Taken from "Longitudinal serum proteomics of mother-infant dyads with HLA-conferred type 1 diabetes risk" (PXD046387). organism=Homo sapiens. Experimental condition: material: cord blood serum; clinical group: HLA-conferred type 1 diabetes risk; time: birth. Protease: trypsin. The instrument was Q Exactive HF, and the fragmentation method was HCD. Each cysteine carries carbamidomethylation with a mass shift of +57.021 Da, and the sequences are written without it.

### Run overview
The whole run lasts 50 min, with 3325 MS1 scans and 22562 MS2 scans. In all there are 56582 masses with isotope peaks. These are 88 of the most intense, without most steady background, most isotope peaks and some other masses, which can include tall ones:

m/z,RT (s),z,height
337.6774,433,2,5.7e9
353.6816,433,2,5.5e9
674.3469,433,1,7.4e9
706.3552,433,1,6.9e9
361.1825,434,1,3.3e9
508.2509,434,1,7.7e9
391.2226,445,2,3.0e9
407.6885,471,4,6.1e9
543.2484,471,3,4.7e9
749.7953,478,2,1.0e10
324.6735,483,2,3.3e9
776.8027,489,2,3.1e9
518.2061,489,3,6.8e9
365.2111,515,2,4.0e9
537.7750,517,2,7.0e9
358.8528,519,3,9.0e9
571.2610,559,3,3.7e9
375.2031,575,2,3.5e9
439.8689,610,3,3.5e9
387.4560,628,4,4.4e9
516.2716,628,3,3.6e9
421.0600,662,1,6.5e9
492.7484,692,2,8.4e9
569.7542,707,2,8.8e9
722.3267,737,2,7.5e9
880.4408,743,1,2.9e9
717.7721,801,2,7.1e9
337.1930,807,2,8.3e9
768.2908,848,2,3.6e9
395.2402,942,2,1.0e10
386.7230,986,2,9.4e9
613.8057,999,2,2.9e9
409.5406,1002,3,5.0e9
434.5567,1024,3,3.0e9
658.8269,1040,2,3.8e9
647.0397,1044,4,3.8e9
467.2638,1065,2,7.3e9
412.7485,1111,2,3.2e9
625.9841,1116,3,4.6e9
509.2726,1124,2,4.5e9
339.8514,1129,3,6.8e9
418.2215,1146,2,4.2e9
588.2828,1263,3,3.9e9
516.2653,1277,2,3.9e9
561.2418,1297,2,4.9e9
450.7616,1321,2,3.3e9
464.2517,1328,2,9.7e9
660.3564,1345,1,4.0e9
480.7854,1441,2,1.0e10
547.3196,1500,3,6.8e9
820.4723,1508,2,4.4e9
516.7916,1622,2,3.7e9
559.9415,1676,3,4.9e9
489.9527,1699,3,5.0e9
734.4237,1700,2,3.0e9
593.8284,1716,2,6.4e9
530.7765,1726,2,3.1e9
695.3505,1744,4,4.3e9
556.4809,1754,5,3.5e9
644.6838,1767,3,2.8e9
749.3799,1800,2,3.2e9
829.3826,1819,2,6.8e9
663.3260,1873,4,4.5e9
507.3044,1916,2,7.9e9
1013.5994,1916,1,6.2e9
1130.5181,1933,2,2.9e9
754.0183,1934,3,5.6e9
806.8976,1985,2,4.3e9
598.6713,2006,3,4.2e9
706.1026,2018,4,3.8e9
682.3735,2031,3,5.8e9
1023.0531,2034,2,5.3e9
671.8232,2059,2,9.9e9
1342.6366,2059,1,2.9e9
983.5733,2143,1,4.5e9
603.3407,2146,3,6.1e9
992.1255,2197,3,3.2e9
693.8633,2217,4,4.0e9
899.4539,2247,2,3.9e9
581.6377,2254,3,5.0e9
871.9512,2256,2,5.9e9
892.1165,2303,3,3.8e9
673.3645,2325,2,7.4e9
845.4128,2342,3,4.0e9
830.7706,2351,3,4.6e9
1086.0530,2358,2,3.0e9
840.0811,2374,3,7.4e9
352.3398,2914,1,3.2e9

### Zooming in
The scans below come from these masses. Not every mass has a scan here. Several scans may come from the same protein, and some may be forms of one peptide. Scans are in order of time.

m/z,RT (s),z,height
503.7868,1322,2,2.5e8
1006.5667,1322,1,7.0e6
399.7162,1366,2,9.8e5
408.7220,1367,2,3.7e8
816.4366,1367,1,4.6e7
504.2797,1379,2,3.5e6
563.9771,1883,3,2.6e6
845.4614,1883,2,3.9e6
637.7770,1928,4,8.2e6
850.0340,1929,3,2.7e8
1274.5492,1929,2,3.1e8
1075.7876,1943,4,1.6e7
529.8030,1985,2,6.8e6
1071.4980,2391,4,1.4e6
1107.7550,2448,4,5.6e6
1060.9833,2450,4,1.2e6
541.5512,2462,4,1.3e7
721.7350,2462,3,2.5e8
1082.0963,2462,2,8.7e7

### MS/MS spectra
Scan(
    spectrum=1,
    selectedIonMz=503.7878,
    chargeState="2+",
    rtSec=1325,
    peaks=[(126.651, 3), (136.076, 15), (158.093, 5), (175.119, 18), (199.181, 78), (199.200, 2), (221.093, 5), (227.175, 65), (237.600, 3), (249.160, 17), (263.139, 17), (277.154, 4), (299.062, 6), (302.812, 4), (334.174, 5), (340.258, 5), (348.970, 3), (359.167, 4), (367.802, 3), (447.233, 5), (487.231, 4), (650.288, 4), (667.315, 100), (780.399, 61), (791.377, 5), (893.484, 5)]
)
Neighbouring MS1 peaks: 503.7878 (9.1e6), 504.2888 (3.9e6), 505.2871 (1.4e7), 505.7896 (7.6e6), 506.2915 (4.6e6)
Possible identities:
- LLIYGASNR (firm)
Interpreted peaks:
mz,ion
136.076,Imm-Y
158.093,y1-17
175.119,y1
199.181,a2
221.093,int(YG)
227.175,b2
249.160,int(IY-28)
277.154,int(IY)
334.174,int(IYG)
340.258,b3
359.167,y3-17
447.233,y4
650.288,y6-17
667.315,y6
780.399,y7
893.484,y8

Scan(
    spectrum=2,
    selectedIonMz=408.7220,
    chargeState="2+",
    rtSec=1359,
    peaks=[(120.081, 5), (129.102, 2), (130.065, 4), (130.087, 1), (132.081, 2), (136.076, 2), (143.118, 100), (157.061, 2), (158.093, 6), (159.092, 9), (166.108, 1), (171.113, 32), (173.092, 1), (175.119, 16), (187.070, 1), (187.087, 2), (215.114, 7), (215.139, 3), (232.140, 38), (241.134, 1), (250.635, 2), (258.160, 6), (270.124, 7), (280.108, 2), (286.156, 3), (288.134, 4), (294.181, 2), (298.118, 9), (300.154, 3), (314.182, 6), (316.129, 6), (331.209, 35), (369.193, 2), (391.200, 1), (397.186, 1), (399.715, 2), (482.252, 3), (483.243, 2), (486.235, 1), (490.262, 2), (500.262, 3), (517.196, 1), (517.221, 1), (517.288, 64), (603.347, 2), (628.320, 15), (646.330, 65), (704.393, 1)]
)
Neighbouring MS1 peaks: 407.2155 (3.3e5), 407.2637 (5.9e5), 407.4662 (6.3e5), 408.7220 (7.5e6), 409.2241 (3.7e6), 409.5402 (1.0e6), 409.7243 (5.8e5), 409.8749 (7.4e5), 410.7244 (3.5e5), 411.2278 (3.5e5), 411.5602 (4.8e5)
Possible identities:
- GLEWVGR (firm)
From: Immunoglobulin heavy variable 3-15 (IGHV3-15, A0A0B4J1V0) (or a close relative)
Interpreted peaks:
mz,ion
143.118,a2
158.093,y1-17
159.092,Imm-W
171.113,b2
175.119,y1
215.114,y2-17
232.140,y2
250.635,y4-17(2+)
258.160,int(WV-28)
286.156,int(WV)
288.134,int(EW-28)
298.118,int(EW-18)
300.154,b3
314.182,y3-17
316.129,int(EW)
331.209,y3
399.715,precursor-18(2+)
486.235,b4
500.262,y4-17
517.288,y4
628.320,y5-18
646.330,y5

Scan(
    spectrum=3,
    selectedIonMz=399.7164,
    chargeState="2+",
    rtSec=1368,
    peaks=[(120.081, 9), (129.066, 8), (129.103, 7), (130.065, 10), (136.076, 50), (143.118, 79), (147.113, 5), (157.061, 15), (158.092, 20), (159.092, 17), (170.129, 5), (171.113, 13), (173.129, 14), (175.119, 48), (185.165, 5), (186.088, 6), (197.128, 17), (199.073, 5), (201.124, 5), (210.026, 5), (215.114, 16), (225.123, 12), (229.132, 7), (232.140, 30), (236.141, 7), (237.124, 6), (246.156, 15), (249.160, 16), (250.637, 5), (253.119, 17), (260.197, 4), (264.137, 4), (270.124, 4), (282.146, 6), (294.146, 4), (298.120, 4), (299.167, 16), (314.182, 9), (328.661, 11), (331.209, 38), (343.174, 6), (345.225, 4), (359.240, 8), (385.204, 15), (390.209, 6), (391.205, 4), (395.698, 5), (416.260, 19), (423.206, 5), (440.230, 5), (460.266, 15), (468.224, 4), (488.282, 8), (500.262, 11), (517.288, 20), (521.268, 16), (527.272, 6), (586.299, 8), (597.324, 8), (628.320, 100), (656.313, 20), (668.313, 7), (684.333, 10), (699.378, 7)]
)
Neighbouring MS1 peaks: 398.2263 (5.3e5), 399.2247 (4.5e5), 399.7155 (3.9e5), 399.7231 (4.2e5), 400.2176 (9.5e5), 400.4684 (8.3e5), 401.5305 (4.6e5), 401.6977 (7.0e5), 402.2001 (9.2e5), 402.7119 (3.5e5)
Relative to scan 2, the neutral mass is about 18.01 Da lighter. Shared peaks include that scan's b2, y1, y2, y3 and y4. Moved by the same mass: scan 2's b3 to 282.146, b4 to 468.224, y5 to 628.320.
Possible identities:
- GLE[-18.0106]WVGR (good)
From: Immunoglobulin heavy variable 3-15 (IGHV3-15, A0A0B4J1V0) (or a close relative)
Interpreted peaks:
mz,ion
143.118,a2
158.092,y1-17
159.092,Imm-W
171.113,b2
175.119,y1
197.128,int(LE[-18.0106]-28)
215.114,y2-17
225.123,int(LE[-18.0106])
232.140,y2
250.637,y4-17(2+)
264.137,b3-18
270.124,int(E[-18.0106]W-28)
282.146,b3
298.120,int(E[-18.0106]W)
314.182,y3-17
331.209,y3
343.174,int(WVG)
391.205,precursor-17(2+)
440.230,a4
468.224,b4
500.262,y4-17
517.288,y4
628.320,y5

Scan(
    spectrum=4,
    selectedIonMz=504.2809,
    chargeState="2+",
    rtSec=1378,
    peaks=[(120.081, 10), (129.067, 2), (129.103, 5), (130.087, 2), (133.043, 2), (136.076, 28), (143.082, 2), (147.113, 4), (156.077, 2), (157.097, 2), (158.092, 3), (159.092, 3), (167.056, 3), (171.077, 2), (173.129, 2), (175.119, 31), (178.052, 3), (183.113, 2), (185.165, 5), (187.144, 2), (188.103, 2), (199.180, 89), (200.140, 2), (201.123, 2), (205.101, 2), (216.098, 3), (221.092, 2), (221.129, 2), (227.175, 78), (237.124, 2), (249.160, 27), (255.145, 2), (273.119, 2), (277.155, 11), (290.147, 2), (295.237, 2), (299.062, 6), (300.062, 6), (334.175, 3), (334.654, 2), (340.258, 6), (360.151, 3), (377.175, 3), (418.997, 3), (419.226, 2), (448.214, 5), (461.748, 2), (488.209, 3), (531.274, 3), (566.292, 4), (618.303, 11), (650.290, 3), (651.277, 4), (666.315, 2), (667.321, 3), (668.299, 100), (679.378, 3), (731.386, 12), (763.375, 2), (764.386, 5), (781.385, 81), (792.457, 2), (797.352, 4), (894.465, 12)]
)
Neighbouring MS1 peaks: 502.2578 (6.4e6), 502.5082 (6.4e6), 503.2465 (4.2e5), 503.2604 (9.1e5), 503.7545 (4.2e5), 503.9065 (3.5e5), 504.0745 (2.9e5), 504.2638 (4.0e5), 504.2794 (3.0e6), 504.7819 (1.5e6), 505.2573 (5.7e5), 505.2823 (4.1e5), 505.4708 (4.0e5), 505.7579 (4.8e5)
Compared with scan 1, the neutral mass is about 0.99 Da heavier. The peaks in common include that scan's b2, b3 and y1. Shifted by that mass: that scan's y4 to 448.214, y6 to 668.299, y7 to 781.385, y8 to 894.465.
Possible identities:
- LLIYGASN[+0.9840]R (firm)
Interpreted peaks:
mz,ion
129.067,int(GA)
136.076,Imm-Y
158.092,y1-17
175.119,y1
199.180,a2
216.098,y4-17(2+)
221.092,int(YG)
227.175,b2
249.160,int(IY-28)
273.119,y2-17
277.155,int(IY)
290.147,y2
334.175,int(IYG)
334.654,y6(2+)
340.258,b3
360.151,y3-17
377.175,y3
448.214,y4
488.209,y5-17
650.290,y6-18
651.277,y6-17
668.299,y6
763.375,y7-18
781.385,y7
894.465,y8

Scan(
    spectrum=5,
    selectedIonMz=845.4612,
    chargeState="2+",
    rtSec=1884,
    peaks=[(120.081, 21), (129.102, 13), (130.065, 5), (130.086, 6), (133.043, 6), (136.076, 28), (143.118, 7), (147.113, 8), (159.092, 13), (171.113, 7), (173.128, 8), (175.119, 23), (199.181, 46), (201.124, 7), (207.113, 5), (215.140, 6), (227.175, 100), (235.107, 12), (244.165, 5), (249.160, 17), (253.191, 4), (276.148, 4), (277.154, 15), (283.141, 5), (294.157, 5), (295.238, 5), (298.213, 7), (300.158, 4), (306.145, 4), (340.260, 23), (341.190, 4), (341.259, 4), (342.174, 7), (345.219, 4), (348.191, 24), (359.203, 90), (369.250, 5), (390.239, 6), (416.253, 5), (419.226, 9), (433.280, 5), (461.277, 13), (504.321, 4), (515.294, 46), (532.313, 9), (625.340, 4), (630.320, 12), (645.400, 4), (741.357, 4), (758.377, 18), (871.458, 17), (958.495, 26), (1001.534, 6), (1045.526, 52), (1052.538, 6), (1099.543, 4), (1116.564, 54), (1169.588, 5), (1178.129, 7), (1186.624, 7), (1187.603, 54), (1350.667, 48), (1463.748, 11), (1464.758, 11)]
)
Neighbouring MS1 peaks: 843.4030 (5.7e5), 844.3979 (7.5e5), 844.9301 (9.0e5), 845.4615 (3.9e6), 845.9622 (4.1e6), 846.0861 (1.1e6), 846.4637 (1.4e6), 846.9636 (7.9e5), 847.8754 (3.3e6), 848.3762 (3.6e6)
Possible identities:
- LLIYAASSLQS[+27.9949]GVPSR (good)
From: Immunoglobulin kappa variable 1-39 (IGKV1-39, P01597) (or a close relative)
Interpreted peaks:
mz,ion
136.076,Imm-Y
173.128,int(SL-28)
175.119,y1
199.181,a2
201.124,int(SL)
207.113,int(YA-28)
227.175,b2
235.107,int(YA)
249.160,int(IY-28)
277.154,int(IY)
306.145,int(YAA)
340.260,b3
341.190,y3-18
342.174,y3-17
348.191,int(IYA)
359.203,y3
390.239,int(LIY)
419.226,int(IYAA)
461.277,int(LIYA)
515.294,y5
630.320,y6
645.400,b6
741.357,y7-17
758.377,y7
871.458,y8
958.495,y9
1045.526,y10
1099.543,y11-17
1116.564,y11
1169.588,y12-18
1187.603,y12
1350.667,y13
1463.748,y14
1464.758,y14 13C

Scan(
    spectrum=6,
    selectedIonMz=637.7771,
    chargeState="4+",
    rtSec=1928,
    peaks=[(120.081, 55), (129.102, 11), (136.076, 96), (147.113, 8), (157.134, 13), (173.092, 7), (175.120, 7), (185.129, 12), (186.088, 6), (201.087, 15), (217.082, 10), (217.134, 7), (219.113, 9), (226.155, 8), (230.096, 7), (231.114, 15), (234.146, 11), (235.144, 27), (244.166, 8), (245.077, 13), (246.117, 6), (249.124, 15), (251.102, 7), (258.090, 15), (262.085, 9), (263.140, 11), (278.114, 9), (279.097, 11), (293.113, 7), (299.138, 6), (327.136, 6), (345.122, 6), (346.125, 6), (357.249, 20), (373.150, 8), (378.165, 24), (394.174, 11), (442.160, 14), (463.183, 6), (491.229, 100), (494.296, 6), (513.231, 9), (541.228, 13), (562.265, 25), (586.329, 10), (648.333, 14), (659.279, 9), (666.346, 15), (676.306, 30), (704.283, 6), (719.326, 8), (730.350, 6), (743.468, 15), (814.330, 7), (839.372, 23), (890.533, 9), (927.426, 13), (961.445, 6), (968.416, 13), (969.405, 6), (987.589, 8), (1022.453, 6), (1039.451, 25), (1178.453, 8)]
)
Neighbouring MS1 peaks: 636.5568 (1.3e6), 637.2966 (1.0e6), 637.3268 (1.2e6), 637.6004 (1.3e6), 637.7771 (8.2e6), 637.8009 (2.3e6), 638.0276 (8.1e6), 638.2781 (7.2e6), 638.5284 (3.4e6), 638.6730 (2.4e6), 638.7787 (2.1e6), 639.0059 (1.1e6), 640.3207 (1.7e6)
Possible identities:
- VYDYYETDEFAIAEYNAPCSK (firm)
From: Alpha-2-macroglobulin (A2M, P01023)
Interpreted peaks:
mz,ion
120.081,Imm-F
129.102,y1-18
136.076,Imm-Y
147.113,y1
157.134,int(AI-28)
173.092,int(AE-28)
185.129,int(AI)
186.088,int(NA)
201.087,int(AE)
217.082,int(TD)
219.113,int(FA)
230.096,int(PC-28)
234.146,y2
235.144,a2
245.077,int(DE)
246.117,y4(2+)
251.102,int(YD-28)
258.090,int(PC)
263.140,b2
278.114,int(YN)
279.097,int(YD)
293.113,int(YE)
299.138,int(YY-28)
327.136,int(YY)
345.122,int(PCS)
346.125,int(ETD)
378.165,b3
394.174,y3
442.160,int(YDY)
463.183,int(DEFA)
491.229,y4
513.231,a4
541.228,b4
562.265,y5
659.279,y6-17
676.306,y6
839.372,y7
968.416,y8
1039.451,y9
1178.453,b9
Apparently also in the isolation window: TCPKPDDLPFSTVVPLK/3 at m/z 638.67, with b2 262.085, y3 357.249, y7 743.468, y8 890.533, b8 927.426, y9 987.589

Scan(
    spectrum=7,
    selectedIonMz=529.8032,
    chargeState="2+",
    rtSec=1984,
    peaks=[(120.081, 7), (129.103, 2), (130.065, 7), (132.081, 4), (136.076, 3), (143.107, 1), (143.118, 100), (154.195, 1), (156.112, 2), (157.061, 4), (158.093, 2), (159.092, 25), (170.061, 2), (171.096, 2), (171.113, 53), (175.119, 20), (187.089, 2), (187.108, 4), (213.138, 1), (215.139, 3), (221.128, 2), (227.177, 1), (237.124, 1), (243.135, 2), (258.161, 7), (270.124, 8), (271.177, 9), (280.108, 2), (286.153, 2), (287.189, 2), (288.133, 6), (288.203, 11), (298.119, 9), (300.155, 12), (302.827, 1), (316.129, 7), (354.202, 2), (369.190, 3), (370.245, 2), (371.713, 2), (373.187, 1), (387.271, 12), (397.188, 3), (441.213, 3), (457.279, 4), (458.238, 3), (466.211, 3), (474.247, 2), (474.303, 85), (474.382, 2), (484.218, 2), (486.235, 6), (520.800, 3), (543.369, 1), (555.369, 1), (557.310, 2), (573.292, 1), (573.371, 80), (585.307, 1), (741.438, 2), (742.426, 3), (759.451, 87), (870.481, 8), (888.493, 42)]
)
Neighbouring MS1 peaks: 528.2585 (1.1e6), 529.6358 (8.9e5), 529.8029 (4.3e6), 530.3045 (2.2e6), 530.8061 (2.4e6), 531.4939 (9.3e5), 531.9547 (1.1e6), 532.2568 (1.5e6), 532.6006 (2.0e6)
Against scan 2, this peptide measures about 242.16 Da heavier. Shared peaks include that scan's b2, b3 and b4. Moved by the same mass: scan 2's y2 to 474.303 (y4 here), y3 to 573.371 (y5 here), y4 to 759.451 (y6 here), y5 to 888.493 (y7 here).
Possible identities:
- GLEWVGR[+0.9840]IK (fair)
From: Immunoglobulin heavy variable 3-15 (IGHV3-15, A0A0B4J1V0), if the peptide is right
Interpreted peaks:
mz,ion
129.103,y1-18
143.118,a2
159.092,Imm-W
171.113,b2
215.139,int(LE-28)
243.135,int(LE)
258.161,int(WV-28)
271.177,int(R[+0.9840]I)
286.153,int(WV)
287.189,y5(2+)
288.133,int(EW-28)
298.119,int(EW-18)
300.155,b3
316.129,int(EW)
371.713,y6-17(2+)
457.279,y4-17
458.238,a4
474.303,y4
486.235,b4
520.800,precursor-18(2+)
557.310,a5
573.371,y5
585.307,b5
742.426,y6-17
759.451,y6
870.481,y7-18
888.493,y7

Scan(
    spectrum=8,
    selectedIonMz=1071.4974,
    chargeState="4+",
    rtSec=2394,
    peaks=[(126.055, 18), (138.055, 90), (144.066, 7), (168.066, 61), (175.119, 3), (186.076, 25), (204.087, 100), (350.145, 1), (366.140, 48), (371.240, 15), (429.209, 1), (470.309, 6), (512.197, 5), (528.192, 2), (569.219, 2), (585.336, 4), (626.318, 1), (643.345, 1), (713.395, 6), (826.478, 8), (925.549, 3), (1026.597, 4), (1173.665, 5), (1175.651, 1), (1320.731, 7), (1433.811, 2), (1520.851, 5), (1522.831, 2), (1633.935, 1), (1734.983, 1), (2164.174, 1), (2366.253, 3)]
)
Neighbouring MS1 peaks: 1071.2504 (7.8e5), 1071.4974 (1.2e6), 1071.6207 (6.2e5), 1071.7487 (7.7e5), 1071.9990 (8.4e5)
Possible identities: unidentified

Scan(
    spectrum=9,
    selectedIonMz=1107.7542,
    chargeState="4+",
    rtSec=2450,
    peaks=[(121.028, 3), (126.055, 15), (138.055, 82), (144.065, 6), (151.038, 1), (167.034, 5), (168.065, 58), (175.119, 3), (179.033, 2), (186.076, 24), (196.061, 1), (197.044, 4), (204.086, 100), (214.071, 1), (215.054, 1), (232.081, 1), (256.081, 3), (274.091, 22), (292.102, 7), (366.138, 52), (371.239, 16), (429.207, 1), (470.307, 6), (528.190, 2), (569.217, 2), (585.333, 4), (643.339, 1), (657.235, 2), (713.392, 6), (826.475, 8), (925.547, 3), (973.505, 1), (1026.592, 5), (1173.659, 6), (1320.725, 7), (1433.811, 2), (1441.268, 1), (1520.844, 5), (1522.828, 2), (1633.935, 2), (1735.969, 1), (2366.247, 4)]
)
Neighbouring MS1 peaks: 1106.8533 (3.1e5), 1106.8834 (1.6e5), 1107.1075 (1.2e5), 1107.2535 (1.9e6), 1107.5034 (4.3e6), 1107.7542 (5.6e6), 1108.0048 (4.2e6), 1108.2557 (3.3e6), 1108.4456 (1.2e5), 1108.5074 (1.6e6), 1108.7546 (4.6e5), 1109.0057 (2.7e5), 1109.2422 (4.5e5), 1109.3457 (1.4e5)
Possible identities: unassigned

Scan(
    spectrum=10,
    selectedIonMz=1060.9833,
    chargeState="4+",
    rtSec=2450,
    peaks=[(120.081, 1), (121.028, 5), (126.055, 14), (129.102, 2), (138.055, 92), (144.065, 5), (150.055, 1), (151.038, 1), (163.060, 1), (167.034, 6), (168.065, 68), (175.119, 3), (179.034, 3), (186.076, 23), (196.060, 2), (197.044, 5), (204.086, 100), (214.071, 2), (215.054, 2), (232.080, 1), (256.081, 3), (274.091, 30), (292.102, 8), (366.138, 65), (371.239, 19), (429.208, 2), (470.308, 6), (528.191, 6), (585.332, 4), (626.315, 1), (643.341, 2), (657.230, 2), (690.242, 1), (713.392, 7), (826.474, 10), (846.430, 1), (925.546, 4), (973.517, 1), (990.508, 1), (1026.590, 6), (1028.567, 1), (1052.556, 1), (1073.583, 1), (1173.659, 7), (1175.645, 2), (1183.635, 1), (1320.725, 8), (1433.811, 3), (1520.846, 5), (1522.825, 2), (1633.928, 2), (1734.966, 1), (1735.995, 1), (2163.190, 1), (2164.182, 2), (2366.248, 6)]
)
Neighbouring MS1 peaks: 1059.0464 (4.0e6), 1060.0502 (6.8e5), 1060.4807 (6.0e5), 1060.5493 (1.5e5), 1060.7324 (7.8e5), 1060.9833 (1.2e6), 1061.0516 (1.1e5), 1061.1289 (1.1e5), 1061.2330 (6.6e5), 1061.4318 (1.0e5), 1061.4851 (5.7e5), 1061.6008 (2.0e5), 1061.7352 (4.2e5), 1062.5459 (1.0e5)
Possible identities:
- VSN[+2075.7299]QTLSLFFTVLQDVPVR as its M+2 isotope (good)
From: Alpha-2-macroglobulin (A2M, P01023)
Interpreted peaks:
mz,ion
120.081,Imm-F
138.055,ox HexNAc fragment
144.065,ox HexNAc fragment
168.065,ox HexNAc-2H2O
175.119,y1
186.076,ox HexNAc-H2O
204.086,ox HexNAc
274.091,ox NeuAc-H2O
292.102,ox NeuAc
366.138,ox HexHexNAc
371.239,y3
429.208,b4
470.308,y4
528.191,ox Hex2HexNAc
585.332,y5
626.315,b6-17
643.341,b6
657.230,ox HexHexNAcNeuAc
713.392,y6
826.474,y7
925.546,y8
1026.590,y9
1173.659,y10
1183.635,Y1(2+)
1320.725,y11
1433.811,y12
1520.846,y13
1633.928,y14
1734.966,y15
2163.190,Y0
2164.182,Y0 13C
2366.248,Y1

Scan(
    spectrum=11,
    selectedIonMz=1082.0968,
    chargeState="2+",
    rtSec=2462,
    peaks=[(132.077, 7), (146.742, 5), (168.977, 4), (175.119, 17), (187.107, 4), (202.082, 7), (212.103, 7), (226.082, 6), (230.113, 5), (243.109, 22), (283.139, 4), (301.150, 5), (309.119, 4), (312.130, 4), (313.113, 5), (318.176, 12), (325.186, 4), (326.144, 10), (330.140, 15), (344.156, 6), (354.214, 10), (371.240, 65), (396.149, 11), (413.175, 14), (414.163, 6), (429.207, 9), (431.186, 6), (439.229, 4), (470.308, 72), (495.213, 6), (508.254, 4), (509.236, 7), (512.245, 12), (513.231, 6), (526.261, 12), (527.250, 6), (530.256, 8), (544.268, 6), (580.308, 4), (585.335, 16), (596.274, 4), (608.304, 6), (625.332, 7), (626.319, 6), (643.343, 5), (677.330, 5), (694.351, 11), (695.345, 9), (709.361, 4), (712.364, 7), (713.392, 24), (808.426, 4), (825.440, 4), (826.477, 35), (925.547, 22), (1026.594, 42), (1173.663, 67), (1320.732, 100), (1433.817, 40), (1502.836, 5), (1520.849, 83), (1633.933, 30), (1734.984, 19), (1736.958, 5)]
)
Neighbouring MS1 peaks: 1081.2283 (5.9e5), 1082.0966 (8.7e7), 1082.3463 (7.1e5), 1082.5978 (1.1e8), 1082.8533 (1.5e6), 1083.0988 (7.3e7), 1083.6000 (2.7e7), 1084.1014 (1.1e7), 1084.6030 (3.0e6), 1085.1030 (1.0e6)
Possible identities:
- VSNQTLSLFFTVLQDVPVR (firm)
From: Alpha-2-macroglobulin (A2M, P01023)
Interpreted peaks:
mz,ion
175.119,y1
187.107,b2
202.082,int(SN)
212.103,int(QT-18)
230.113,int(QT)
243.109,int(NQ)
283.139,b3-18
301.150,b3
312.130,int(SNQ-18)
326.144,int(NQT-18)
330.140,int(SNQ)
344.156,int(NQT)
354.214,y3-17
371.240,y3
429.207,b4
431.186,int(SNQT)
470.308,y4
512.245,b5-18
513.231,b5-17
530.256,b5
585.335,y5
625.332,b6-18
626.319,b6-17
643.343,b6
712.364,b7-18
713.392,y6
825.440,b8-18
826.477,y7
925.547,y8
1026.594,y9
1173.663,y10
1320.732,y11
1433.817,y12
1502.836,y13-18
1520.849,y13
1633.933,y14
1734.984,y15

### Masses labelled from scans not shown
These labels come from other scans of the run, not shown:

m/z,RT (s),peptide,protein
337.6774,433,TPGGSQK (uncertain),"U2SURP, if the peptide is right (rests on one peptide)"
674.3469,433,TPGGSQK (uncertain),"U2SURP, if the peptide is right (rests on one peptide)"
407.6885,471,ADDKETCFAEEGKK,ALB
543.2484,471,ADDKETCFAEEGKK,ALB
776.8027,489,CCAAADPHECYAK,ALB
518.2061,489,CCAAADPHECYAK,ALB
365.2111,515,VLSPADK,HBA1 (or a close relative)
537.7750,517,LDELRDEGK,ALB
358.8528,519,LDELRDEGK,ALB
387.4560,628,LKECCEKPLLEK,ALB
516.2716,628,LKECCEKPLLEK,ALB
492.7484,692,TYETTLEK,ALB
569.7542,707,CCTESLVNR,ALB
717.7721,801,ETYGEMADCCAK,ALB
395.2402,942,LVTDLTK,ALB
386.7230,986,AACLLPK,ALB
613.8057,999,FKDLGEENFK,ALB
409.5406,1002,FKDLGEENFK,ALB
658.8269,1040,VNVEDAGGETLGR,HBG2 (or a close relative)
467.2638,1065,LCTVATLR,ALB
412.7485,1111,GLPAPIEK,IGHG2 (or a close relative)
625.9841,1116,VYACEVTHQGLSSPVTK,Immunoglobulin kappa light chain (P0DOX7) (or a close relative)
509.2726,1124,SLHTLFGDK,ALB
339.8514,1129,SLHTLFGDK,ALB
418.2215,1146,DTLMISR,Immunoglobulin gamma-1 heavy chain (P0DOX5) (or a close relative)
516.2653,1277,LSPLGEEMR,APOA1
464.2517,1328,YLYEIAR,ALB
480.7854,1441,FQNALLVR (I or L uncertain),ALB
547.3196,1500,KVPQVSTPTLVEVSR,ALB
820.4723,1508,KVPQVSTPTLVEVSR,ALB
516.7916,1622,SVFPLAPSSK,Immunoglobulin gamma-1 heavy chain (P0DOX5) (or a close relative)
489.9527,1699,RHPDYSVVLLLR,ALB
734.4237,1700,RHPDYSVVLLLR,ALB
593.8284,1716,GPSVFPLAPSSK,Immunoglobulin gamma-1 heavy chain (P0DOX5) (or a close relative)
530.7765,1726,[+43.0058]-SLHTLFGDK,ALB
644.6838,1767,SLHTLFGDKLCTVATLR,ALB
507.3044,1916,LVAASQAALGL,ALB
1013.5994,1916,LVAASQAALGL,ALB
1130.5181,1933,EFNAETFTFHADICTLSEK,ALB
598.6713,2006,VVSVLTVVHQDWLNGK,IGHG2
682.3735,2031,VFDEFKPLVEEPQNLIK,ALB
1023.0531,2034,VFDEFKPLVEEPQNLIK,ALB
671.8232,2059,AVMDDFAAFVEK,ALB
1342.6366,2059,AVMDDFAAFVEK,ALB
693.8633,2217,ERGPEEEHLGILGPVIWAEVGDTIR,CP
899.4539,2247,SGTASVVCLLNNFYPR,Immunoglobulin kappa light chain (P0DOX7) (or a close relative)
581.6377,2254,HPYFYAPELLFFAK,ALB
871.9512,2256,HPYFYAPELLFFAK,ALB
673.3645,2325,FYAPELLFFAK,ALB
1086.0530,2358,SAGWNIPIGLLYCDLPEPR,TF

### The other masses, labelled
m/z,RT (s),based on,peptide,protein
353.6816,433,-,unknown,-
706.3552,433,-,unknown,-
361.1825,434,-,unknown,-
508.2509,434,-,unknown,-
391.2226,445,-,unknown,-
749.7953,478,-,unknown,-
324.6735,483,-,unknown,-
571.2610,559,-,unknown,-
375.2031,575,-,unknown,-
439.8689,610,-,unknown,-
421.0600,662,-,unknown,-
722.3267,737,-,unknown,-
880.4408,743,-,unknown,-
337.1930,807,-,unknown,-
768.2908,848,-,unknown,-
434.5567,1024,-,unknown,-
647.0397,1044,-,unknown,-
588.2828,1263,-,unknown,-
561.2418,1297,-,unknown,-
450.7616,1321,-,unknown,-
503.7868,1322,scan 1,LLIYGASNR,-
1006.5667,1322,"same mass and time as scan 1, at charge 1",LLIYGASNR,-
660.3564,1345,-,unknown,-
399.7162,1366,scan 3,GLE[-18.0106]WVGR,IGHV3-15 (or a close relative)
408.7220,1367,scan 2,GLEWVGR,IGHV3-15 (or a close relative)
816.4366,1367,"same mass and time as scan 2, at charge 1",GLEWVGR,IGHV3-15 (or a close relative)
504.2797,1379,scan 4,LLIYGASN[+0.9840]R,-
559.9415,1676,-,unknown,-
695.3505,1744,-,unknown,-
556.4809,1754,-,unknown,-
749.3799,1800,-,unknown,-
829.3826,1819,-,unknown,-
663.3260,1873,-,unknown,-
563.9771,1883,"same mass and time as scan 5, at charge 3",LLIYAASSLQS[+27.9949]GVPSR,IGKV1-39 (or a close relative)
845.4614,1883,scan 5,LLIYAASSLQS[+27.9949]GVPSR,IGKV1-39 (or a close relative)
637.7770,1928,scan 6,VYDYYETDEFAIAEYNAPCSK,A2M
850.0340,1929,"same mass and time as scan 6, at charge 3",VYDYYETDEFAIAEYNAPCSK,A2M
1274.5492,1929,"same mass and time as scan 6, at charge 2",VYDYYETDEFAIAEYNAPCSK,A2M
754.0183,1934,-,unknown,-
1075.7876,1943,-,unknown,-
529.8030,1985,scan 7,GLEWVGR[+0.9840]IK (uncertain),"IGHV3-15, if the peptide is right"
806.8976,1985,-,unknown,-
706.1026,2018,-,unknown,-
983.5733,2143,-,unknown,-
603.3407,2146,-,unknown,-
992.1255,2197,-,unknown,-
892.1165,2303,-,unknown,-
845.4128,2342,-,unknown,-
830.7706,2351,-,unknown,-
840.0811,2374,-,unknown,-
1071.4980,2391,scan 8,unknown,-
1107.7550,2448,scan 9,unknown,-
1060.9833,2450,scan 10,VSN[+2075.7299]QTLSLFFTVLQDVPVR as its M+2 isotope,A2M
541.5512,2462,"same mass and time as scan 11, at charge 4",VSNQTLSLFFTVLQDVPVR,A2M
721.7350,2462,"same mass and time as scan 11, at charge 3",VSNQTLSLFFTVLQDVPVR,A2M
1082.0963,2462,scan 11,VSNQTLSLFFTVLQDVPVR,A2M
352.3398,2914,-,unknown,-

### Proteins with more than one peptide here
- Scans 6, 10 and 11: 2 peptides of Alpha-2-macroglobulin (A2M, P01023). These scans cover residues 1422-1440 and 1449-1469 of its 1474 residues.